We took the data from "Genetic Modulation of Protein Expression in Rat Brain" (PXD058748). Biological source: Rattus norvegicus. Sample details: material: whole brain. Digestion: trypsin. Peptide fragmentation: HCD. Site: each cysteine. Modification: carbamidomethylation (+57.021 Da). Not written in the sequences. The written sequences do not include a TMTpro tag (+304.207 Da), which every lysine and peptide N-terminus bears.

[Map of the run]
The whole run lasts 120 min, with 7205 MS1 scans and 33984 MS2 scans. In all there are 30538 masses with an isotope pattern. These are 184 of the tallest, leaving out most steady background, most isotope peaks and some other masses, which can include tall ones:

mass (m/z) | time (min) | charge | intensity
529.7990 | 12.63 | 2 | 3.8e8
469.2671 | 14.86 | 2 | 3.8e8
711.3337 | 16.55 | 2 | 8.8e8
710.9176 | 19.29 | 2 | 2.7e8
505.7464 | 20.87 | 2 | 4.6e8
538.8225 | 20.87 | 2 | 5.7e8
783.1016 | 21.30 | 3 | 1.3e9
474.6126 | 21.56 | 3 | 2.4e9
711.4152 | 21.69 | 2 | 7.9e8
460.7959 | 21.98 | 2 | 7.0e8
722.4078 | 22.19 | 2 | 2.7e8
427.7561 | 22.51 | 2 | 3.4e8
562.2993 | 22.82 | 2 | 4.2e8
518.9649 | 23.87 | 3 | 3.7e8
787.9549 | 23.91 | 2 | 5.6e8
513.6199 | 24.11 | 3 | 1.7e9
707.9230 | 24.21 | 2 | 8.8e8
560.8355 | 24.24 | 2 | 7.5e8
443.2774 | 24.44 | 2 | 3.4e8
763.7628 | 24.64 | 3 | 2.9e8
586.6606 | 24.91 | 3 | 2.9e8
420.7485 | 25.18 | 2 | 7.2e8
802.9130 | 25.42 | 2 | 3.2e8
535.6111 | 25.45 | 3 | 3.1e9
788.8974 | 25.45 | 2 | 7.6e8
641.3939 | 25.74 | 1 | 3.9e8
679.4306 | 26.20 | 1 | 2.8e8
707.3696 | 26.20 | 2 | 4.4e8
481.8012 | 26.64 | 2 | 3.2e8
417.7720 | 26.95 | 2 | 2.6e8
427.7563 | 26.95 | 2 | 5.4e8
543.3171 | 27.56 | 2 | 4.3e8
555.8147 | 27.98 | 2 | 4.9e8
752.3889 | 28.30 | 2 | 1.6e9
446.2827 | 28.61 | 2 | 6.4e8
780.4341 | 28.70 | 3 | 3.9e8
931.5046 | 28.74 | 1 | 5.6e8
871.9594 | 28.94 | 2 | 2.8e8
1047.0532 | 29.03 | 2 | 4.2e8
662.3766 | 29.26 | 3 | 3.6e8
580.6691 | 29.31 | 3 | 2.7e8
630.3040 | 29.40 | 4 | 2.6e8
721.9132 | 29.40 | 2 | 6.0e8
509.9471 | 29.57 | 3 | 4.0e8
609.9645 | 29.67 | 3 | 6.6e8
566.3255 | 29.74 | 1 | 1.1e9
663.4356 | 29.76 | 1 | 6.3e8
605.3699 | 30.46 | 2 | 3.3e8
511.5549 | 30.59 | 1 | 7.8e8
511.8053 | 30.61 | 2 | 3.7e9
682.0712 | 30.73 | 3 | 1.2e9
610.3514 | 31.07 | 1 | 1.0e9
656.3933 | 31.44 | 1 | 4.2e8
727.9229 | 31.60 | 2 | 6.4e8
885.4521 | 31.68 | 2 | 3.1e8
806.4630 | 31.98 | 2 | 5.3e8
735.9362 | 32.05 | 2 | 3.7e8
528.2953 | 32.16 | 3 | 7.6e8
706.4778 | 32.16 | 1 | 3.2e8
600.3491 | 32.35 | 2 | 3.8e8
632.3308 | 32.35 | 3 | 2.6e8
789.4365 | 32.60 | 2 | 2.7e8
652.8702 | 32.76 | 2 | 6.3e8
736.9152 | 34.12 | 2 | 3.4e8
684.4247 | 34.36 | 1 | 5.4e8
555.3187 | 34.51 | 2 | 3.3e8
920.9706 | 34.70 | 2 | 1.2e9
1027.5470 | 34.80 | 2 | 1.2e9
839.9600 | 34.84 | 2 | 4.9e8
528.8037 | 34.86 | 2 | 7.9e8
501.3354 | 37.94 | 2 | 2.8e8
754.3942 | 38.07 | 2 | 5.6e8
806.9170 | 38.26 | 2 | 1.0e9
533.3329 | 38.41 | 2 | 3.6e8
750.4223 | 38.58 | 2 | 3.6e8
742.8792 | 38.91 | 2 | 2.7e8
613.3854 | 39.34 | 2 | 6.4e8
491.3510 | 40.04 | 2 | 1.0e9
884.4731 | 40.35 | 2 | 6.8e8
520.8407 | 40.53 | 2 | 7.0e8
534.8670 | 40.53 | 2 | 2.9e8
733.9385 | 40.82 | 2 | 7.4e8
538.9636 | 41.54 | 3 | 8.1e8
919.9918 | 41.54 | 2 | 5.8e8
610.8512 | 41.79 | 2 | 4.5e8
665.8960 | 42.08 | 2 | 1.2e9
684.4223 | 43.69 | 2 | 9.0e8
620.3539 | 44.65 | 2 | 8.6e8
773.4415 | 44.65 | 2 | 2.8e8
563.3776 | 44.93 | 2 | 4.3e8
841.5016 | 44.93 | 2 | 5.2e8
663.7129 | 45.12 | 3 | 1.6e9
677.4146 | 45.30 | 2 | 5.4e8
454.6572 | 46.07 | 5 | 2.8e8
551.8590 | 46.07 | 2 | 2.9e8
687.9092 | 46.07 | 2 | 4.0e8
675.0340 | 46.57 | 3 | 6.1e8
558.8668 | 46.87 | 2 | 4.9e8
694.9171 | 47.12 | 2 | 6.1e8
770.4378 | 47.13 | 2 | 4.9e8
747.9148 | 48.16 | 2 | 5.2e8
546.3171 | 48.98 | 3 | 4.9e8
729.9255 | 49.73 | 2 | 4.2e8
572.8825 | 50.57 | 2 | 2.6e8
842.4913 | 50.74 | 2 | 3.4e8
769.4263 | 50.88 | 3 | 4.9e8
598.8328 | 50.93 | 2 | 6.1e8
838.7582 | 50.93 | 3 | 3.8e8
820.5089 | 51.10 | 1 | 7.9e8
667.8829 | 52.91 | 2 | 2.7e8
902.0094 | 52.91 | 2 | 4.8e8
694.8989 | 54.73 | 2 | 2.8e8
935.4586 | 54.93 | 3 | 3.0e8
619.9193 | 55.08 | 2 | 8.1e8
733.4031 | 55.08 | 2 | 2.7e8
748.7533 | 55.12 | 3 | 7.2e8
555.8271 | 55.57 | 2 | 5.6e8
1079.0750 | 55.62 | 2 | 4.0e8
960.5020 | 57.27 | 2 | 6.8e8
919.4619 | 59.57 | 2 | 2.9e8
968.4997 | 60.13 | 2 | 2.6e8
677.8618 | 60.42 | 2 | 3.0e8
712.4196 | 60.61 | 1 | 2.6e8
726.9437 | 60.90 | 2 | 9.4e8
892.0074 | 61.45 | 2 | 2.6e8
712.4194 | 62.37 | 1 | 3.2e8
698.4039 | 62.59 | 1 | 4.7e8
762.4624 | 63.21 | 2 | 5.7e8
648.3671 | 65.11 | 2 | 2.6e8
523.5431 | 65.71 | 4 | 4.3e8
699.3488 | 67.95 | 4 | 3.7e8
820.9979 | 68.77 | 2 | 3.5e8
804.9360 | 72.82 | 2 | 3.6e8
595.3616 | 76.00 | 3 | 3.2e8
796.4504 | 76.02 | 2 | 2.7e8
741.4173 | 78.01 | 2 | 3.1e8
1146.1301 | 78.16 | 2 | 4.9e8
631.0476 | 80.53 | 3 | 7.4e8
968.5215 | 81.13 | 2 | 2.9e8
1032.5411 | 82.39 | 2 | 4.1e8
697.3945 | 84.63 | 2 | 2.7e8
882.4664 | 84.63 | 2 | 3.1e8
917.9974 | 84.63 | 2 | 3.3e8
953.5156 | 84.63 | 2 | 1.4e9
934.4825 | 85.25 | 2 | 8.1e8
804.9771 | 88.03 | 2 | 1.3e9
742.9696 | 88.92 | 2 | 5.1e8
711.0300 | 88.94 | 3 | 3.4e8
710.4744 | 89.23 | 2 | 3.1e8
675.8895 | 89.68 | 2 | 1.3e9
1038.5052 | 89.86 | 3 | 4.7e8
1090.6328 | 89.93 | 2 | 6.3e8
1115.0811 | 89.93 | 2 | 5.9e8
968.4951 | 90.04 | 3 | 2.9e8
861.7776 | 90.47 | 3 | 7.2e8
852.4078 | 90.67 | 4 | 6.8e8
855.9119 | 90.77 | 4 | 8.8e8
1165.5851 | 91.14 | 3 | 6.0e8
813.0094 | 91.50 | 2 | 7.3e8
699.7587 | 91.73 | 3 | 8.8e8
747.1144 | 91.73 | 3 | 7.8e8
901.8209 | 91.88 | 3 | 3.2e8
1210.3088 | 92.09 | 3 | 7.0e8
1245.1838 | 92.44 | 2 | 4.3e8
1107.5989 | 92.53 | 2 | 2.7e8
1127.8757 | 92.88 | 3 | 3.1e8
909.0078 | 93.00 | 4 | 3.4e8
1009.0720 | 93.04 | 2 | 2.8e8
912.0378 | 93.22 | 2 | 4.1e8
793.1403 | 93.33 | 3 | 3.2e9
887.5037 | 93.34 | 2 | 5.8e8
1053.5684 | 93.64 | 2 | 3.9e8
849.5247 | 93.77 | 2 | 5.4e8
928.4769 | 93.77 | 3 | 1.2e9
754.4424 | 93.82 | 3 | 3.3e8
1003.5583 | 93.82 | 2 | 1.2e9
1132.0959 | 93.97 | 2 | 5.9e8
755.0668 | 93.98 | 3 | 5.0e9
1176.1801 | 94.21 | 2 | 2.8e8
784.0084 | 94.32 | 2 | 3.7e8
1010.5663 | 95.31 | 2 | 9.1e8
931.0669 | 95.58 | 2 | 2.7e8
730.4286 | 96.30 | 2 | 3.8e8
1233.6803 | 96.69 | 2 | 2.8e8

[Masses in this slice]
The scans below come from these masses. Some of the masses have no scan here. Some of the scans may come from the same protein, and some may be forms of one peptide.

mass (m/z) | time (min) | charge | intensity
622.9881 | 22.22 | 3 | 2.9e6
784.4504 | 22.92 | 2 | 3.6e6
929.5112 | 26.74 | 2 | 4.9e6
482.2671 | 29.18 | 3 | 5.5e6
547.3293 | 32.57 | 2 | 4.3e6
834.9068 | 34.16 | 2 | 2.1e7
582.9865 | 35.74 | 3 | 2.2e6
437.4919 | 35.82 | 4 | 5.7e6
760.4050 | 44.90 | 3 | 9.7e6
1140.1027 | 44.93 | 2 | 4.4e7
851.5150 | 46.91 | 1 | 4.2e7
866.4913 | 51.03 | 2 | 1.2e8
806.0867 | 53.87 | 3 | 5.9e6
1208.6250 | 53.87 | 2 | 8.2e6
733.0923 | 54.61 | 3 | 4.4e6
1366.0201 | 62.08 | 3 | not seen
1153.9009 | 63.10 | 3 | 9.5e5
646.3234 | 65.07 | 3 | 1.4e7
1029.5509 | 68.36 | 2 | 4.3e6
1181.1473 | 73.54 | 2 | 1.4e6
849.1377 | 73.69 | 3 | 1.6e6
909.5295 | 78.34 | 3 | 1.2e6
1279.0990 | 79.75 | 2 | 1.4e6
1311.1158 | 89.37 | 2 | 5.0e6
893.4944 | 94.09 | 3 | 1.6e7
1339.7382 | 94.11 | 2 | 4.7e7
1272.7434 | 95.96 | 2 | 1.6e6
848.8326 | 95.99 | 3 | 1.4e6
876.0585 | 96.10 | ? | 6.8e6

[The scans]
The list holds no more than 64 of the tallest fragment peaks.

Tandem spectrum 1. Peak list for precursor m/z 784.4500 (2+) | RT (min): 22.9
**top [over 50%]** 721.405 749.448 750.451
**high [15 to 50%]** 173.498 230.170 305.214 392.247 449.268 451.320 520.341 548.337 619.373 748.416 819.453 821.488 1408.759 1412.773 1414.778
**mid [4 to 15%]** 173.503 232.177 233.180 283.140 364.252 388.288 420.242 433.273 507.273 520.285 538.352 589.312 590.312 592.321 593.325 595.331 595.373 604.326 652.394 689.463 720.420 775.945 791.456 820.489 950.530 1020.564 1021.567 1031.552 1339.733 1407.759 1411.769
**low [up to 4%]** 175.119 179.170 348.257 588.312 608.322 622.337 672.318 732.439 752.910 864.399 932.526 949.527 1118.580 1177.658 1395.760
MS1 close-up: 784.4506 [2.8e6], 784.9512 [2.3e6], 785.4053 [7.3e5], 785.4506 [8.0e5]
Proposed sequence: SGVAEAPGGSK
Chance of being right: 0.99
Annotation: 283.140 int APGG, 305.214 tag ion, 364.252 a1, 392.247 b1, 449.268 b2, 451.320 y1, 520.341 a3, 538.352 y2, 548.337 b3, 595.373 y3, 619.373 b4, 652.394 y4, 720.420 a5, 748.416 b5, 749.448 y5, 775.945 parent-NH3++, 791.456 a6, 819.453 b6, 820.489 y6, 949.527 y7, 1020.564 y8

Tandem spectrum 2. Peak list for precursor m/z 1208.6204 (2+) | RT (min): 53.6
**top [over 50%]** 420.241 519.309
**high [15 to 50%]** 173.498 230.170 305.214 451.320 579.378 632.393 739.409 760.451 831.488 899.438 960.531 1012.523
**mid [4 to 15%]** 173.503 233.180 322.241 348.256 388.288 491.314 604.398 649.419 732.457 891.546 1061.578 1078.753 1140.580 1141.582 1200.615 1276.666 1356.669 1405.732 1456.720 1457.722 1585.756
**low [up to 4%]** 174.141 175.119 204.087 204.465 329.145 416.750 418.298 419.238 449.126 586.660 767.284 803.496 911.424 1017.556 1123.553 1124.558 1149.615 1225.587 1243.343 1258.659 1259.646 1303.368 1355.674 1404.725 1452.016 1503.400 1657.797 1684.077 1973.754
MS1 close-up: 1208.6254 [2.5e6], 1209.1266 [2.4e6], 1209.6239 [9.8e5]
Proposed sequence: DVLQAETSQQLCCQK
Chance of being right: 0.99
Annotation: 305.214 tag ion, 329.145 int QAE, 420.241 b1, 449.126 int CCQ, 451.320 y1, 491.314 a2, 519.309 b2, 579.378 y2, 604.398 a3, 632.393 b3, 732.457 a4, 739.409 y3, 760.451 b4, 803.496 a5, 831.488 b5, 899.438 y4, 960.531 b6, 1012.523 y5, 1061.578 b7, 1123.553 y6-NH3, 1124.558 y6-NH3 M+1, 1140.580 y6, 1258.659 b9-H2O, 1259.646 b9-NH3, 1276.666 b9, 1355.674 y8, 1356.669 y8 M+1, 1404.725 b10, 1405.732 b10 M+1, 1456.720 y9, 1457.722 y9 M+1, 1585.756 y10

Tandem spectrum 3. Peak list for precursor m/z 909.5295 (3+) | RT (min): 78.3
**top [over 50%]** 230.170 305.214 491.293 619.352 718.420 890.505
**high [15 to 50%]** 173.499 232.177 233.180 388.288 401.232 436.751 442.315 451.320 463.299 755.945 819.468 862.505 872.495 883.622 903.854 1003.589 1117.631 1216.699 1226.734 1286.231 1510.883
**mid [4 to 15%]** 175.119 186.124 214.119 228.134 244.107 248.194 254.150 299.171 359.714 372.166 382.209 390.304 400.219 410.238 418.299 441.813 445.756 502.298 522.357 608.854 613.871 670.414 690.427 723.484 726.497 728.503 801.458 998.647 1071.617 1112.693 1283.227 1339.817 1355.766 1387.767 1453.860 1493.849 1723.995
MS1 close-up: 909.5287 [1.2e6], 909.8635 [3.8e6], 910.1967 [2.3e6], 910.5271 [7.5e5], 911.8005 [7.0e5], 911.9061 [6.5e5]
Proposed sequence: WQVTAINVGNINNDKK
Chance of being right: 0.99
Annotation: 186.124 int NV-CO, 214.119 int NV, 228.134 int QV, 299.171 int AIN, 305.214 tag ion, 400.219 int QVTA, 442.315 y2++, 451.320 y1, 463.299 a1, 491.293 b1, 613.871 y5++, 619.352 b2, 670.414 y6++, 690.427 a3, 718.420 b3, 755.945 y8++, 801.458 b4-H2O, 819.468 b4, 862.505 y10++, 872.495 b5-H2O, 883.622 y2, 890.505 b5, 903.854 parent-NH3+++, 998.647 y3, 1003.589 b6, 1112.693 y4, 1117.631 b7, 1216.699 b8, 1226.734 y5, 1339.817 y6, 1387.767 b10, 1453.860 y7, 1493.849 y8-NH3, 1510.883 y8, 1723.995 y10

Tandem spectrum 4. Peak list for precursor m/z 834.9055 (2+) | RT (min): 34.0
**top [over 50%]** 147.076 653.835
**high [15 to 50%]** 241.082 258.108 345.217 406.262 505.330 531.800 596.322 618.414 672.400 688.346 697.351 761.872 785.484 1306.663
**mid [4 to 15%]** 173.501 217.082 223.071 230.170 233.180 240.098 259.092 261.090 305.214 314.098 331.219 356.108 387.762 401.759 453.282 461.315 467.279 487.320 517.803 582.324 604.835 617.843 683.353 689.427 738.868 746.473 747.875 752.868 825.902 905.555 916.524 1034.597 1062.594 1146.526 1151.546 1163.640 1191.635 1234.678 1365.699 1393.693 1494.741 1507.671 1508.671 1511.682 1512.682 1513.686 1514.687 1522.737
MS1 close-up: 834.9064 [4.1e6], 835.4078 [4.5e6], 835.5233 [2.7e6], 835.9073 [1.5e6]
Proposed sequence: RVEIMEEDSEQ
Chance of being right: 0.99
Annotation: 147.076 y1, 217.082 int SE, 258.108 y2-H2O, 259.092 y2-NH3, 261.090 int ME, 305.214 tag ion, 461.315 b1, 467.279 b5++, 531.800 b6++, 596.322 b7++, 653.835 b8++, 672.400 b3-NH3, 688.346 b9-H2O++, 689.427 b3, 697.351 b9++, 752.868 b10-H2O++, 761.872 b10++, 785.484 b4-NH3, 825.902 parent-H2O++, 916.524 b5-NH3, 1034.597 a6, 1062.594 b6, 1163.640 a7, 1191.635 b7, 1306.663 b8, 1365.699 a9, 1393.693 b9, 1494.741 a10, 1522.737 b10

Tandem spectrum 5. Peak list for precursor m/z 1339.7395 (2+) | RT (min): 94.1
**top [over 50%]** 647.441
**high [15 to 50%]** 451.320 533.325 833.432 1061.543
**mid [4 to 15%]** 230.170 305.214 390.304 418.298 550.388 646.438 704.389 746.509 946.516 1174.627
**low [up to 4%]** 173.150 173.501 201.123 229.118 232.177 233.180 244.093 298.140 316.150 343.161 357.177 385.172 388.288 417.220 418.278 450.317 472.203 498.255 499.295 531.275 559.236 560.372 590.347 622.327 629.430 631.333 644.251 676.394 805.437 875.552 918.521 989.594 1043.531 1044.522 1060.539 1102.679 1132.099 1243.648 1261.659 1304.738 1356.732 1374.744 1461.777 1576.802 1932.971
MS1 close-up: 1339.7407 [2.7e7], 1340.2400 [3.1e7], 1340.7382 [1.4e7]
Proposed sequence: LDGNELDLSLSDLNEVPVK
Chance of being right: 0.99
Annotation: 201.123 int LS, 229.118 int LD, 244.093 int NE, 298.140 int DLS-H2O, 305.214 tag ion, 316.150 int DLS, 343.161 int DLN, 357.177 int NEL, 390.304 a1, 418.298 b1, 451.320 y1, 472.203 int NELD, 533.325 b2, 550.388 y2, 590.347 b3, 629.430 y3-H2O, 647.441 y3, 676.394 a4, 704.389 b4, 746.509 y4, 805.437 a5, 833.432 b5, 875.552 y5, 918.521 a6, 946.516 b6, 989.594 y6, 1043.531 b7-H2O, 1044.522 b7-NH3, 1061.543 b7, 1102.679 y7, 1174.627 b8, 1243.648 b9-H2O, 1261.659 b9, 1304.738 y9, 1356.732 b10-H2O, 1374.744 b10, 1461.777 b11, 1576.802 b12, 1932.971 b15

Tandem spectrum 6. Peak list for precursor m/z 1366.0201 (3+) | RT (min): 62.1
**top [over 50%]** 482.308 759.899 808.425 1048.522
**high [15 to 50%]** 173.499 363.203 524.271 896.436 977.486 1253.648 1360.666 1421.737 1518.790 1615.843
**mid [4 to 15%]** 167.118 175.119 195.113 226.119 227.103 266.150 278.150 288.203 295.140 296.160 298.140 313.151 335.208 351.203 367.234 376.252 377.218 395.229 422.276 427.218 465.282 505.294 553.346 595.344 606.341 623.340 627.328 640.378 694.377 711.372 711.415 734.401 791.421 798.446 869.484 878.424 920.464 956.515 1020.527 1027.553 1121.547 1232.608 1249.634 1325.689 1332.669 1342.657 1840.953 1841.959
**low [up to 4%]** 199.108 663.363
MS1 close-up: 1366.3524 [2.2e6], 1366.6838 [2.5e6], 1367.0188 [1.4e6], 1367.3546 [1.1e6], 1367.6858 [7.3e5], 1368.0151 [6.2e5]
Proposed sequence: AETGAGEGAPSQPPTVEVASDPQPPPAPEASASASAPPLR
Chance of being right: 0.99
Annotation: 167.118 int PP-CO, 175.119 y1, 195.113 int PP, 199.108 int PT, 226.119 int QP, 227.103 int PE, 266.150 int PPA, 278.150 int PPT-H2O, 288.203 y2, 295.140 int PSQ-H2O, 296.160 int PPT, 298.140 int APE, 313.151 int PSQ, 363.203 int PPPA, 376.252 b1, 395.229 int PPTV, 427.218 int PTVE, 465.282 y4-NH3, 482.308 y4, 505.294 b2, 524.271 int PPTVE, 553.346 y5, 606.341 b3, 623.340 int PPTVEV, 627.328 y13++, 640.378 y6, 663.363 b4, 711.372 y15++, 711.415 y7, 734.401 b5, 759.899 y16++, 791.421 b6, 798.446 y8, 808.425 y17++, 869.484 y9, 920.464 b7, 956.515 y10, 977.486 b8, 1020.527 a9, 1027.553 y11, 1048.522 b9, 1232.608 b11, 1253.648 y13, 1332.669 a12, 1342.657 b12-H2O, 1360.666 b12, 1421.737 y15, 1518.790 y16, 1615.843 y17, 1840.953 y19, 1841.959 y19 M+1

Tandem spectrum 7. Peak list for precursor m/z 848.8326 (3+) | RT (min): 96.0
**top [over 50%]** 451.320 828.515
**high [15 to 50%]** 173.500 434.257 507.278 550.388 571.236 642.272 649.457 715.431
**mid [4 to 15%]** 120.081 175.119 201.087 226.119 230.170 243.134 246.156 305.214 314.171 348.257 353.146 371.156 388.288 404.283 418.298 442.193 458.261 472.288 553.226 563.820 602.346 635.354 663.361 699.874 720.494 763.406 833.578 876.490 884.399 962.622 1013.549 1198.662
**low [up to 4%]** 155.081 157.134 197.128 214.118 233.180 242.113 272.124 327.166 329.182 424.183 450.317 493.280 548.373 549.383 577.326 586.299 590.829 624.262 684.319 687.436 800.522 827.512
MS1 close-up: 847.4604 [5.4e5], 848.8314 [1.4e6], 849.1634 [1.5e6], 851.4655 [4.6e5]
Proposed sequence: EPALLPGSEAEAIELAVVK
Chance of being right: 0.99
Annotation: 155.081 int PG, 201.087 int EA, 242.113 int PGS, 243.134 int IE, 272.124 int AEA, 305.214 tag ion, 314.171 int EAI, 371.156 int PGSE, 434.257 b1, 442.193 int PGSEA, 451.320 y1, 550.388 y2, 571.236 int PGSEAE, 602.346 b3, 649.457 y3, 687.436 a4, 715.431 b4, 720.494 y4, 800.522 a5, 828.515 b5, 833.578 y5, 962.622 y6, 1198.662 b9

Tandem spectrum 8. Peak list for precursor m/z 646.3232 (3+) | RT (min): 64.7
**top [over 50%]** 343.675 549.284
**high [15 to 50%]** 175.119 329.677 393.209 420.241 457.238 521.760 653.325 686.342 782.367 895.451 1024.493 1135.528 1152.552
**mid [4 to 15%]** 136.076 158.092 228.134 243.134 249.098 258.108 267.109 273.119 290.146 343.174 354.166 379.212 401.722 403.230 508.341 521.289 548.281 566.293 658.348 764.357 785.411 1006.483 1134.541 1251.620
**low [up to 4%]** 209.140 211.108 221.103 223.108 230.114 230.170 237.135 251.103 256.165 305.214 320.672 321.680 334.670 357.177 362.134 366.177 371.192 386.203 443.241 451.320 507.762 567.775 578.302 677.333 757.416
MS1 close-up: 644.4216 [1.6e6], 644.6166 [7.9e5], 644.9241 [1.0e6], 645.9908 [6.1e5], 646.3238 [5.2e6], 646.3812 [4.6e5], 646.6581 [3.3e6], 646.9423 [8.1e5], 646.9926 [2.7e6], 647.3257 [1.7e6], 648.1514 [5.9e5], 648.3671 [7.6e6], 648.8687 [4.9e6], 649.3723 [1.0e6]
Proposed sequence: DEHVQELESYIDR
Chance of being right: 0.99
Annotation: 136.076 imm(Y), 158.092 y1-NH3, 175.119 y1, 209.140 int HV-CO, 223.108 int SY-CO, 228.134 int VQ, 230.114 int QE-CO, 237.135 int HV, 243.134 int EL, 249.098 int EH-H2O, 251.103 int SY, 258.108 int QE, 267.109 int EH, 273.119 y2-NH3, 290.146 y2, 305.214 tag ion, 334.670 b3-H2O++, 343.675 b3++, 357.177 int VQE, 366.177 int EHV, 371.192 int QEL, 386.203 y3-NH3, 393.209 b4++, 403.230 y3, 420.241 b1, 457.238 b5++, 521.289 a2, 521.760 b6++, 548.281 y4-H2O, 549.284 b2, 566.293 y4, 567.775 y9-H2O++, 578.302 b7++, 653.325 y5, 658.348 a3, 677.333 b9-H2O++, 686.342 b3, 757.416 a4, 764.357 y6-H2O, 782.367 y6, 785.411 b4, 895.451 y7, 1006.483 y8-H2O, 1024.493 y8, 1134.541 y9-H2O, 1135.528 y9-NH3, 1152.552 y9, 1251.620 y10

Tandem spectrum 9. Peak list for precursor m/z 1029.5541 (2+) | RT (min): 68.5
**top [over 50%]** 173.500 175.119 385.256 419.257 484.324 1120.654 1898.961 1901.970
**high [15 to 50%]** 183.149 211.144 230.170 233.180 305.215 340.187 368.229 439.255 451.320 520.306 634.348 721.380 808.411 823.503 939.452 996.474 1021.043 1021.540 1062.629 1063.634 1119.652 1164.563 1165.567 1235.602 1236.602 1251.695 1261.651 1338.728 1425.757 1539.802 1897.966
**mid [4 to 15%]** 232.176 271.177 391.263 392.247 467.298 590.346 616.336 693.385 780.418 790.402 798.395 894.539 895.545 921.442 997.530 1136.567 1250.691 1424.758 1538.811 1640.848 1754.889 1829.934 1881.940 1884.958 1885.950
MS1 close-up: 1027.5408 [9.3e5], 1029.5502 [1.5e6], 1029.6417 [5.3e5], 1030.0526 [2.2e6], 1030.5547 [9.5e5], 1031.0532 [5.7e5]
Proposed sequence: NTNSSMGPAAPLEVPLR
Chance of being right: 0.99
Annotation: 175.119 y1, 183.149 int PL-CO, 211.144 int PL, 271.177 y2-NH3, 305.215 tag ion, 340.187 int PLE, 368.229 y3-NH3, 385.256 y3, 391.263 a1, 419.257 b1, 439.255 int PLEV, 467.298 y4-NH3, 484.324 y4, 520.306 b2, 616.336 b3-H2O, 634.348 b3, 693.385 a4, 721.380 b4, 780.418 a5, 790.402 b5-H2O, 808.411 b5, 823.503 y7, 894.539 y8, 895.545 y8 M+1, 921.442 b6-H2O, 939.452 b6, 996.474 b7, 1021.043 parent-NH3++, 1062.629 y10, 1063.634 y10 M+1, 1119.652 y11, 1136.567 a9, 1164.563 b9, 1235.602 b10, 1236.602 b10 M+1, 1250.691 y12, 1424.758 y14, 1538.811 y15

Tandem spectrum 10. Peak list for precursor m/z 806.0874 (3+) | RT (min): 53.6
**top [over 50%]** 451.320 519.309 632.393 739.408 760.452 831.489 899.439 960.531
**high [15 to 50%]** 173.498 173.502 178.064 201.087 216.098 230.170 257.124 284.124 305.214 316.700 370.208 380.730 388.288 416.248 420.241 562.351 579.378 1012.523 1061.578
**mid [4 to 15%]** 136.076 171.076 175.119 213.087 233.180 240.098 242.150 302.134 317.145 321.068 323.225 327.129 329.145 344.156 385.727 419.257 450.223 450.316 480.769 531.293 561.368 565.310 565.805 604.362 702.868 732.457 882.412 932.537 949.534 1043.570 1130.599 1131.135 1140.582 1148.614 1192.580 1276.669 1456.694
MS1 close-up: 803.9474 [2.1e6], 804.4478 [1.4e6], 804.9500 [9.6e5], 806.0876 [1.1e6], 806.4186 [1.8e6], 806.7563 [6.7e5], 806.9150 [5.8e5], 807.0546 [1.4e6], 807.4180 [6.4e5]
The same neutral mass as scan 2, at another charge and at about the same time. Recurring here: scan 2's b7, b9, y1, y2, y3, y4, y5 and y6.
Proposed sequence: DVLQAETSQQLCCQK
Chance of being right: 0.99
Annotation: 201.087 int AE, 216.098 int SQ, 242.150 int LQ, 257.124 int QQ, 284.124 int AET-H2O, 302.134 int AET, 305.214 tag ion, 317.145 int TSQ, 321.068 int CC, 329.145 int QAE, 344.156 int SQQ, 370.208 y3++, 420.241 b1, 450.223 y4++, 451.320 y1, 519.309 b2, 561.368 y2-H2O, 562.351 y2-NH3, 579.378 y2, 632.393 b3, 732.457 a4, 739.408 y3, 760.452 b4, 831.489 b5, 882.412 y4-NH3, 899.439 y4, 932.537 a6, 960.531 b6, 1012.523 y5, 1043.570 b7-H2O, 1061.578 b7, 1130.599 b8-H2O, 1140.582 y6, 1148.614 b8, 1276.669 b9

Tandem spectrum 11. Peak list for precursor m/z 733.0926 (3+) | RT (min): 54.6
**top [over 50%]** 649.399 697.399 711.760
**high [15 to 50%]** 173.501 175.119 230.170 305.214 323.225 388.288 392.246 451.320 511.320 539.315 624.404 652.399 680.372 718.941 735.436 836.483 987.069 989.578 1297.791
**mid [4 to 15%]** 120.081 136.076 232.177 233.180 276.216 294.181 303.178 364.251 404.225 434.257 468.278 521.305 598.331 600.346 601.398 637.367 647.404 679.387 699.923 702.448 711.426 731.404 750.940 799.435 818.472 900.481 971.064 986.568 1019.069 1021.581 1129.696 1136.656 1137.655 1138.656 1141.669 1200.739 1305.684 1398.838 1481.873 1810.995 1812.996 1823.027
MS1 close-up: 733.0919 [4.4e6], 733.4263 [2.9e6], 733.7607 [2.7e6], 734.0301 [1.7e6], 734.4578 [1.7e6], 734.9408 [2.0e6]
Proposed sequence: SFLM(ox)TPAKPPVTQR
Chance of being right: 0.99
Annotation: 120.081 imm(F), 175.119 y1, 294.181 int PPV, 303.178 y2, 305.214 tag ion, 364.251 a1, 392.246 b1, 404.225 y3, 511.320 a2, 521.305 b2-H2O, 539.315 b2, 600.346 y5, 601.398 int PAK, 624.404 a3, 649.399 y9++, 652.399 b3, 679.387 y6-H2O, 680.372 y6-NH3, 697.399 y6, 699.923 y10++, 702.448 int TPAK, 711.760 parent-CH4SO+++, 735.436 b4-CH4SO, 750.940 b8++, 799.435 b4, 836.483 b5-CH4SO, 900.481 b5, 1129.696 y7, 1200.739 y8, 1297.791 y9, 1398.838 y10, 1481.873 y11-CH4SO

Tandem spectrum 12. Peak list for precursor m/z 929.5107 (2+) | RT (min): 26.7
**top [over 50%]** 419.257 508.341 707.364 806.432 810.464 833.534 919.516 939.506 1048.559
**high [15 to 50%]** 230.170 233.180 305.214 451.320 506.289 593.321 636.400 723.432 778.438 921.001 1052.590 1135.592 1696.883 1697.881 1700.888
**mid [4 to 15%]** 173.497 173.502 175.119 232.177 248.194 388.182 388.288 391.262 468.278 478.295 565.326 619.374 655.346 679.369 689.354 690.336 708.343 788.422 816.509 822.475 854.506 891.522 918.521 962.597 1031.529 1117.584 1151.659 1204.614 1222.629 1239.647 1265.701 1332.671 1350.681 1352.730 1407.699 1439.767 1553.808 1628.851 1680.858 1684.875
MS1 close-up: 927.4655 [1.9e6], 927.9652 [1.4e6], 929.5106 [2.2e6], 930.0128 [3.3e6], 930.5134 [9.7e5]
Proposed sequence: NSSNVIESSQGK
Chance of being right: 0.99
Annotation: 305.214 tag ion, 388.182 int SSNV, 391.262 a1, 419.257 b1, 451.320 y1, 478.295 a2, 506.289 b2, 508.341 y2, 565.326 a3, 593.321 b3, 619.374 y3-NH3, 636.400 y3, 679.369 a4, 689.354 b4-H2O, 690.336 b4-NH3, 707.364 b4, 723.432 y4, 778.438 a5, 788.422 b5-H2O, 806.432 b5, 810.464 y5, 891.522 a6, 919.516 b6, 921.001 parent-NH3++, 939.506 y6, 1031.529 b7-NH3, 1048.559 b7, 1052.590 y7, 1117.584 b8-H2O, 1135.592 b8, 1151.659 y8, 1204.614 b9-H2O, 1222.629 b9, 1265.701 y9, 1332.671 b10-H2O, 1350.681 b10, 1352.730 y10, 1407.699 b11, 1439.767 y11

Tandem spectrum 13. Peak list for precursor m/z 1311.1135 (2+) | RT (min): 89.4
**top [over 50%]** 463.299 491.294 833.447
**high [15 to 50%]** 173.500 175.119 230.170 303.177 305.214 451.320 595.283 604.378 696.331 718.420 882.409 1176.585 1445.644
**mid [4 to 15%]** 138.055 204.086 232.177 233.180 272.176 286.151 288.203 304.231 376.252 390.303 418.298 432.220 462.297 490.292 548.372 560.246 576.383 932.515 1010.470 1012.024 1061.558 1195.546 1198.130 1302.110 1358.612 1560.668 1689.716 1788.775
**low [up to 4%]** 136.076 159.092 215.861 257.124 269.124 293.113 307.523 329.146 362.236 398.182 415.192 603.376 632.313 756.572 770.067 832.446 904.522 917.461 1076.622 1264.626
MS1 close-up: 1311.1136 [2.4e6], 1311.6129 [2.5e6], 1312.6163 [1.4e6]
Proposed sequence: WINDVEDSYGQQWTYEQR
Chance of being right: 0.99
Annotation: 136.076 imm(Y), 159.092 imm(W), 175.119 y1, 257.124 int QQ, 286.151 y2-NH3, 293.113 int YE, 303.177 y2, 305.214 tag ion, 329.146 int NDV, 415.192 y3-NH3, 432.220 y3, 463.299 a1, 491.294 b1, 576.383 a2, 595.283 y4, 604.378 b2, 696.331 y5, 718.420 b3, 833.447 b4, 882.409 y6, 904.522 a5, 932.515 b5, 1010.470 y7, 1061.558 b6, 1176.585 b7, 1195.546 y9, 1302.110 parent-H2O++, 1358.612 y10, 1445.644 y11, 1560.668 y12, 1689.716 y13, 1788.775 y14

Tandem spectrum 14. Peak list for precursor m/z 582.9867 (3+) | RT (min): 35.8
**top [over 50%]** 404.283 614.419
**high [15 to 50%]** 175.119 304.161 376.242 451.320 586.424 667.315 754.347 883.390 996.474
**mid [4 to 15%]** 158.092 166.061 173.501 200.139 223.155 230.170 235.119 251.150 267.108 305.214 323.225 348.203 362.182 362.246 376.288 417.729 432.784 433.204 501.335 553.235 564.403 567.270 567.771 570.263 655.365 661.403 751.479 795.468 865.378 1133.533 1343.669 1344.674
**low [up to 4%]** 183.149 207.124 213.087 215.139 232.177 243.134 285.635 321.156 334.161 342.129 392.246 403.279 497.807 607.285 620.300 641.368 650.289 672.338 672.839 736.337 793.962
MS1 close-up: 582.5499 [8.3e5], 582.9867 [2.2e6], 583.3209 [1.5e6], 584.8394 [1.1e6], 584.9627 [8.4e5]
Proposed sequence: VPLHLESPHEER
Chance of being right: 0.99
Annotation: 158.092 y1-NH3, 175.119 y1, 207.124 int PH-CO, 215.139 int LE-CO, 223.155 int LH-CO, 235.119 int PH, 243.134 int LE, 251.150 int LH, 267.108 int HE, 285.635 y4++, 304.161 y2, 305.214 tag ion, 334.161 y5++, 348.203 int PLH, 376.242 b4++, 376.288 a1, 404.283 b1, 432.784 b5++, 433.204 y3, 501.335 b2, 553.235 y4-NH3, 567.270 y9++, 567.771 y9++ M+1, 570.263 y4, 586.424 a3, 614.419 b3, 650.289 y5-NH3, 667.315 y5, 672.338 y11++, 672.839 y11++ M+1, 736.337 y6-H2O, 751.479 b4, 754.347 y6, 865.378 y7-H2O, 883.390 y7, 996.474 y8, 1133.533 y9, 1343.669 y11, 1344.674 y11 M+1

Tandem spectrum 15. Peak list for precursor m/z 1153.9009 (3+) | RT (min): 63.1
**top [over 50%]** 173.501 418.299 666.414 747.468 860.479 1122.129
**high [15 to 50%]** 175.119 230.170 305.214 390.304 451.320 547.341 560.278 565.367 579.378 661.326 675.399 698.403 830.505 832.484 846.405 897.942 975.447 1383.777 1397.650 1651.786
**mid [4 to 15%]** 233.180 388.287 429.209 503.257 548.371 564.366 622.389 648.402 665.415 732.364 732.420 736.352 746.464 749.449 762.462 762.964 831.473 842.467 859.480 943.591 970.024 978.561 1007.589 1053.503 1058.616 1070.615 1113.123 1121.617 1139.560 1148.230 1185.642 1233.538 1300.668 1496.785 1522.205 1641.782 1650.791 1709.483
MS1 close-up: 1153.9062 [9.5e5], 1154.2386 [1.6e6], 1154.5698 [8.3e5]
Proposed sequence: LFTPTNSQVEEDKEEEENATGGPSSR
Chance of being right: 0.99
Annotation: 175.119 y1, 305.214 tag ion, 390.304 a1, 418.299 b1, 429.209 y4-NH3, 503.257 y5, 560.278 y6, 565.367 b2, 648.402 b3-H2O, 661.326 y7, 666.414 b3, 732.364 y8, 846.405 y9, 897.942 y14++, 975.447 y10, 978.561 b6, 1148.230 parent-NH3+++, 1233.538 y12, 1397.650 y23++
Apparently also in the isolation window: LEQGQPIDDLM(ox)PAQK, charge 2, m/z 1154.13; its peaks: 451.320 y1, 547.341 b2, 579.378 y2, 675.399 b3, 732.420 b4, 747.468 y4, 860.479 b5, 1007.589 y6, 1070.615 b7, 1185.642 b8, 1300.668 b9

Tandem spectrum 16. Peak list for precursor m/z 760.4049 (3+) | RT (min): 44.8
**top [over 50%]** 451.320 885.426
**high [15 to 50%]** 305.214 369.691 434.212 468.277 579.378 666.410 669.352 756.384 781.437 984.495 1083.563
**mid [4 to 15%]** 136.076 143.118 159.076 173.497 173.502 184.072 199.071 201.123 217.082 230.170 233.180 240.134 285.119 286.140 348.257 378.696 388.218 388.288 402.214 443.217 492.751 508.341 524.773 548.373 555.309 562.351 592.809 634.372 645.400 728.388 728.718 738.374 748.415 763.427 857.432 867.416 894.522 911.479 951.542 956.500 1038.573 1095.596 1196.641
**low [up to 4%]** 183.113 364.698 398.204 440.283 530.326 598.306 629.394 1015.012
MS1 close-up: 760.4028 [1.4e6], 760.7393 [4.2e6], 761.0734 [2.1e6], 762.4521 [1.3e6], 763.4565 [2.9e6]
Proposed sequence: YSNSEVVTGSGLDSQK
Chance of being right: 0.99
Annotation: 136.076 imm(Y), 159.076 int TG, 183.113 int VT-H2O, 199.071 int SE-H2O, 201.123 int VT, 217.082 int SE, 286.140 int GLD, 305.214 tag ion, 440.283 a1, 451.320 y1, 468.277 b1, 555.309 b2, 562.351 y2-NH3, 579.378 y2, 666.410 y3, 669.352 b3, 728.388 a4, 738.374 b4-H2O, 756.384 b4, 763.427 y4-H2O, 781.437 y4, 857.432 a5, 867.416 b5-H2O, 885.426 b5, 894.522 y5, 951.542 y6, 956.500 a6, 984.495 b6, 1038.573 y7, 1083.563 b7, 1095.596 y8, 1196.641 y9

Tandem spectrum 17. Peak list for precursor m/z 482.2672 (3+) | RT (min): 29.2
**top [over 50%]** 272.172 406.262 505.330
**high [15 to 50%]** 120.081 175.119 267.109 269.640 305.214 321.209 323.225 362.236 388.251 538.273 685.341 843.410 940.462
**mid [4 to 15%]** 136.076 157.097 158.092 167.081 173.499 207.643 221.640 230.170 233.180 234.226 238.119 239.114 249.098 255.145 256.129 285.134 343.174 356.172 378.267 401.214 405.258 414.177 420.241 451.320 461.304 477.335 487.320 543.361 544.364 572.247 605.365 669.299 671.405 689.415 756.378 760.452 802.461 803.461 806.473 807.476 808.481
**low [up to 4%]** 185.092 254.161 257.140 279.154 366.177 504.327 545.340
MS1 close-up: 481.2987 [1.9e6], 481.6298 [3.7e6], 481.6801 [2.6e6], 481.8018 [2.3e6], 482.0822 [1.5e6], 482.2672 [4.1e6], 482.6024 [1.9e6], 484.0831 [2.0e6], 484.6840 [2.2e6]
Proposed sequence: TVPSAFHEPR
Chance of being right: 0.99
Annotation: 120.081 imm(F), 157.097 int PS-CO, 158.092 y1-NH3, 167.081 int PS-H2O, 175.119 y1, 185.092 int PS, 238.119 int PSA-H2O, 239.114 int HE-CO, 249.098 int HE-H2O, 254.161 y2-H2O, 255.145 y2-NH3, 256.129 int PSA, 257.140 int FH-CO, 267.109 int HE, 269.640 y4++, 272.172 y2, 285.134 int FH, 305.214 tag ion, 343.174 y5++, 356.172 int AFH, 378.267 a1, 401.214 y3, 406.262 b1, 414.177 int FHE, 477.335 a2, 487.320 b2-H2O, 505.330 b2, 538.273 y4, 669.299 int PSAFHE, 671.405 b4-H2O, 685.341 y5, 689.415 b4, 756.378 y6, 760.452 b5, 843.410 y7, 940.462 y8

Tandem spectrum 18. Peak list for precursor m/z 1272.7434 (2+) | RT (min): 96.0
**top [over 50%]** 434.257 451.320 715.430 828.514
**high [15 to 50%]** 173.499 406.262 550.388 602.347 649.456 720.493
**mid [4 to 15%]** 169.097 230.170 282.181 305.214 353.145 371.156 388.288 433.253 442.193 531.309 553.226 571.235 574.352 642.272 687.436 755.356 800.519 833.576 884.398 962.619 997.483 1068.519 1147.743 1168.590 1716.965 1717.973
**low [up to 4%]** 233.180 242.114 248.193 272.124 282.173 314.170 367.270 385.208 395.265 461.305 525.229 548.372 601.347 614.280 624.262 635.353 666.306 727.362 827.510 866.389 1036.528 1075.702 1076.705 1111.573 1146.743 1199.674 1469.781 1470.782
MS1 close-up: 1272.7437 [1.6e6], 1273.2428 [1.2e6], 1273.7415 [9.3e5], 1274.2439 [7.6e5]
The same neutral mass as scan 7, in a different charge state and at about the same time. Recurring here: scan 7's b4, b5, y1, y2, y3, y4, y5 and y6.
Proposed sequence: EPALLPGSEAEAIELAVVK
Chance of being right: 0.99
Annotation: 169.097 int PA, 242.114 int PGS, 272.124 int AEA, 282.181 int PAL, 305.214 tag ion, 314.170 int EAI, 371.156 int PGSE, 385.208 int AEAI, 395.265 int PALL, 406.262 a1, 434.257 b1, 442.193 int PGSEA, 451.320 y1, 531.309 b2, 550.388 y2, 571.235 int PGSEAE, 574.352 a3, 602.347 b3, 649.456 y3, 687.436 a4, 715.430 b4, 720.493 y4, 800.519 a5, 828.514 b5, 833.576 y5, 962.619 y6, 1075.702 y7, 1076.705 y7 M+1, 1146.743 y8, 1469.781 b12, 1470.782 b12 M+1, 1716.965 y14

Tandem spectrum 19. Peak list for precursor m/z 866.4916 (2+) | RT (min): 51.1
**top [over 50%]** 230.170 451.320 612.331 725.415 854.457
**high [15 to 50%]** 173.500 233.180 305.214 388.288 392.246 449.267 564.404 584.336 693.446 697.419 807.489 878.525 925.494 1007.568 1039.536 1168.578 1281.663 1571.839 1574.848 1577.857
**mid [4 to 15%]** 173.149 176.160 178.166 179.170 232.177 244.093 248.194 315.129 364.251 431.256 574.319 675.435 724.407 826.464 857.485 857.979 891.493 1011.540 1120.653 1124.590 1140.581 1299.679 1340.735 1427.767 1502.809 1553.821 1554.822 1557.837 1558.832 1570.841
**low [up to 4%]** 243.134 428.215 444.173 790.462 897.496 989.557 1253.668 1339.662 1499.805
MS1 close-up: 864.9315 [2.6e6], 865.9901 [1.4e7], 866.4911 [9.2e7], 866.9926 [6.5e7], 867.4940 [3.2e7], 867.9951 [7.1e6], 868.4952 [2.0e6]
Proposed sequence: SGYIEANELK
Chance of being right: 0.99
Annotation: 243.134 int IE, 244.093 int NE, 305.214 tag ion, 315.129 int EAN, 364.251 a1, 392.246 b1, 428.215 int IEAN, 431.256 b2-H2O, 444.173 int EANE, 449.267 b2, 451.320 y1, 564.404 y2, 584.336 a3, 612.331 b3, 675.435 y3-H2O, 693.446 y3, 697.419 a4, 725.415 b4, 790.462 y4-NH3, 807.489 y4, 826.464 a5, 854.457 b5, 857.485 parent-H2O++, 857.979 parent-NH3++, 878.525 y5, 897.496 a6, 925.494 b6, 989.557 y6-H2O, 1007.568 y6, 1011.540 a7, 1039.536 b7, 1120.653 y7, 1140.581 a8, 1168.578 b8, 1253.668 a9, 1281.663 b9, 1340.735 y9

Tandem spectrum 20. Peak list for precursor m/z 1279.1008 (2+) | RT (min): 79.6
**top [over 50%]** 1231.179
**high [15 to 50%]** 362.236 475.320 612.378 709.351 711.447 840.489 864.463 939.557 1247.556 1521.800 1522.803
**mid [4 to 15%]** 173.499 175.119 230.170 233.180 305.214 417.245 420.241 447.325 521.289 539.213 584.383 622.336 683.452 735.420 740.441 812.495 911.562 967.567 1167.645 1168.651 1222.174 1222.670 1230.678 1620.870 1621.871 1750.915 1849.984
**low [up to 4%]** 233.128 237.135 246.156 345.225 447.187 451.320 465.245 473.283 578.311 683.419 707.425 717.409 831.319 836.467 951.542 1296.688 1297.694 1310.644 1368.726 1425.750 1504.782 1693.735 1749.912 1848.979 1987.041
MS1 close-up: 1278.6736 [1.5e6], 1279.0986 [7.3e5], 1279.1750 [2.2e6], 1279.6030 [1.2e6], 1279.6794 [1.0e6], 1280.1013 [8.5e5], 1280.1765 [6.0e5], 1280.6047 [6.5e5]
Proposed sequence: DTTLEPYADPYYDYEIER
Chance of being right: 0.99
Annotation: 175.119 y1, 305.214 tag ion, 417.245 y3, 420.241 b1, 521.289 b2, 622.336 b3, 707.425 a4, 709.351 y5, 717.409 b4-H2O, 735.420 b4, 836.467 a5, 864.463 b5, 1247.556 y9, 1310.644 b9, 1693.735 y13

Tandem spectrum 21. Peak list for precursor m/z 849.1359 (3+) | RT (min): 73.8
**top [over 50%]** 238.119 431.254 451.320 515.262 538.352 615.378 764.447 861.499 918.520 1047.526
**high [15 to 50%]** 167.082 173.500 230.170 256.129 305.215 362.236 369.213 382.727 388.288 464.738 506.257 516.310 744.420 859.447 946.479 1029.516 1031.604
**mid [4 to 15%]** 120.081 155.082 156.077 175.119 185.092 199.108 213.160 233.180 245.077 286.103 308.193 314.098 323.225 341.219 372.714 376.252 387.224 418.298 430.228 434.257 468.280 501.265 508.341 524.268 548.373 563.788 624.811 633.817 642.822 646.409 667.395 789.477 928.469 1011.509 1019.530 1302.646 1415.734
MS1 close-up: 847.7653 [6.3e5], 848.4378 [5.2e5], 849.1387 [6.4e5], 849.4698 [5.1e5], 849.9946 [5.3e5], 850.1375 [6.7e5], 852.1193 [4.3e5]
Proposed sequence: GPGVEDSTPSALVIGPPESK
Chance of being right: 0.99
Annotation: 155.082 int PG, 167.082 int PS-H2O, 185.092 int PS, 199.108 int TP, 213.160 int LV, 238.119 int PSA-H2O, 245.077 int ED, 256.129 int PSA, 305.215 tag ion, 362.236 b1, 369.213 int PSAL, 382.727 y4++, 431.254 y5++, 451.320 y1, 468.280 int PSALV, 516.310 b3, 538.352 y2, 615.378 b4, 667.395 y3, 744.420 b5, 764.447 y4, 859.447 b6, 861.499 y5, 918.520 y6, 928.469 b7-H2O, 946.479 b7, 1019.530 a8, 1029.516 b8-H2O, 1031.604 y7, 1047.526 b8, 1302.646 b11, 1415.734 b12

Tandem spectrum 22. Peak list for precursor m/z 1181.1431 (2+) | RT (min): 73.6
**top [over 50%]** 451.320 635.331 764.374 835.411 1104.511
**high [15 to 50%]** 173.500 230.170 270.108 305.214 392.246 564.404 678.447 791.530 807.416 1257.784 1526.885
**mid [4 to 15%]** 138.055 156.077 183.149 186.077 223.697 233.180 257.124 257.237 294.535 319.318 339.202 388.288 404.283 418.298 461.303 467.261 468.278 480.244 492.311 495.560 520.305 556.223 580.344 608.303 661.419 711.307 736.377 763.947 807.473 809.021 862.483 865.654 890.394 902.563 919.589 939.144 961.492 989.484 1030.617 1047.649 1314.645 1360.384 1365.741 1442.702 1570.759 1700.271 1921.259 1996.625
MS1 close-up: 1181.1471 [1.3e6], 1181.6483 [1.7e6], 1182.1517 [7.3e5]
Proposed sequence: SQDEAPGDPIQQLNLK
Chance of being right: 0.99
Annotation: 257.124 int QQ, 270.108 int PGD, 305.214 tag ion, 339.202 int PIQ, 392.246 b1, 451.320 y1, 467.261 int PIQQ, 480.244 int PGDPI, 492.311 a2, 520.305 b2, 564.404 y2, 580.344 int PIQQL, 608.303 int PGDPIQ, 635.331 b3, 661.419 y3-NH3, 678.447 y3, 736.377 a4, 763.947 y11++, 764.374 b4, 791.530 y4, 807.416 a5, 835.411 b5, 902.563 y5-NH3, 919.589 y5, 961.492 a7, 989.484 b7, 1030.617 y6-NH3, 1047.649 y6, 1104.511 b8, 1257.784 y8, 1314.645 b10, 1442.702 b11, 1526.885 y11, 1570.759 b12

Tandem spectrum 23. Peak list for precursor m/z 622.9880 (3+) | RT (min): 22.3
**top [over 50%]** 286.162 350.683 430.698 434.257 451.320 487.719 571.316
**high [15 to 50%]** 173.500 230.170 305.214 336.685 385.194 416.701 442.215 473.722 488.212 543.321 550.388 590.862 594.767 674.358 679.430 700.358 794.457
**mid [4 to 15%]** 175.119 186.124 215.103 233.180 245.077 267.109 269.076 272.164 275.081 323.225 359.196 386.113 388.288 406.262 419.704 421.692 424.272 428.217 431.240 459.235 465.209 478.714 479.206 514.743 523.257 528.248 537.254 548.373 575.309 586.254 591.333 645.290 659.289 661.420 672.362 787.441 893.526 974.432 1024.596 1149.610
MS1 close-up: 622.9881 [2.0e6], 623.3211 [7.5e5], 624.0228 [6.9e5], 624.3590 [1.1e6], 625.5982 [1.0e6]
Proposed sequence: EHECNVDEVK
Chance of being right: 0.99
Annotation: 215.103 int VD, 245.077 int DE, 267.109 int HE, 275.081 int CN, 286.162 b2++, 305.214 tag ion, 350.683 b3++, 406.262 a1, 421.692 b4-H2O++, 430.698 b4++, 434.257 b1, 451.320 y1, 478.714 b5-H2O++, 479.206 b5-NH3++, 487.719 b5++, 528.248 b6-H2O++, 537.254 b6++, 543.321 a2, 550.388 y2, 571.316 b2, 586.254 b7-NH3++, 594.767 b7++, 659.289 b8++, 661.420 y3-H2O, 672.362 a3, 679.430 y3, 700.358 b3, 794.457 y4, 893.526 y5, 974.432 b5

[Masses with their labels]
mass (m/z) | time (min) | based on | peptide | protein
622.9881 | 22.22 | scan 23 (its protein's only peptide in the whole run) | EHECNVDEVK | Rb1 (rests on one peptide)
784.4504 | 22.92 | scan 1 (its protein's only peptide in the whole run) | SGVAEAPGGSK | Brd8 (rests on one peptide)
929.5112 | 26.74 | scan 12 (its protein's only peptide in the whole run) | NSSNVIESSQGK | Jcad (rests on one peptide)
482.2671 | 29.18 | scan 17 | TVPSAFHEPR | Gpr158
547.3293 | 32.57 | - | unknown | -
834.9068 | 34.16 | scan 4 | RVEIMEEDSEQ | Usp14
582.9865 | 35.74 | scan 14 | VPLHLESPHEER | Dgkh
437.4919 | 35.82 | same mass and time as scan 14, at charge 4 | VPLHLESPHEER | Dgkh
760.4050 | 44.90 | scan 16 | YSNSEVVTGSGLDSQK | Cyfip2
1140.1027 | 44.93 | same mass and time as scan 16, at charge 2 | YSNSEVVTGSGLDSQK | Cyfip2
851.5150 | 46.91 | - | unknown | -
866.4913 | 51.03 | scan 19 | SGYIEANELK | Calb2
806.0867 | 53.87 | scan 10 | DVLQAETSQQLCCQK | Snx6
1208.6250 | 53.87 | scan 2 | DVLQAETSQQLCCQK | Snx6
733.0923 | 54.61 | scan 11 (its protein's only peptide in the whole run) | SFLM(ox)TPAKPPVTQR | Cracdl (rests on one peptide)
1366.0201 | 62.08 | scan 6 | AETGAGEGAPSQPPTVEVASDPQPPPAPEASASASAPPLR | Vat1
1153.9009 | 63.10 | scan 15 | LFTPTNSQVEEDKEEEENATGGPSSR | Rab11fip5
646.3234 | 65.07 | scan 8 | DEHVQELESYIDR | Rab11fip5
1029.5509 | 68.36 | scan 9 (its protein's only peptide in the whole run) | NTNSSMGPAAPLEVPLR | Tdrkh (rests on one peptide)
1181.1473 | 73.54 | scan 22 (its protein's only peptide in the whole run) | SQDEAPGDPIQQLNLK | Fermt3 (rests on one peptide)
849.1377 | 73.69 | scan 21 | GPGVEDSTPSALVIGPPESK | Rab11fip5
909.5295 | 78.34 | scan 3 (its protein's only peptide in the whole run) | WQVTAINVGNINNDKK | Gria2 (rests on one peptide)
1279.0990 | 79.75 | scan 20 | DTTLEPYADPYYDYEIER | Zc3h18
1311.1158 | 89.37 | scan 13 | WINDVEDSYGQQWTYEQR | Atp1a1
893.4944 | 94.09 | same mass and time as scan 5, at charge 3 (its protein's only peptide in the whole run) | LDGNELDLSLSDLNEVPVK | Lrrc59 (rests on one peptide)
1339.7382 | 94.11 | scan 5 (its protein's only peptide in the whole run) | LDGNELDLSLSDLNEVPVK | Lrrc59 (rests on one peptide)
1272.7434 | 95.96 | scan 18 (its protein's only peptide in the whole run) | EPALLPGSEAEAIELAVVK | Nsmf (rests on one peptide)
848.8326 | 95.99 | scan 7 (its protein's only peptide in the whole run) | EPALLPGSEAEAIELAVVK | Nsmf (rests on one peptide)
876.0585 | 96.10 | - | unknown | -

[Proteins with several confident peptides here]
- Scans 8, 15 and 21: 3 peptides of Rab11 family-interacting protein 5 (Rab11fip5, A0A0G2K1W1). These scans cover residues 890-935 and 1284-1296 of its 1317 residues.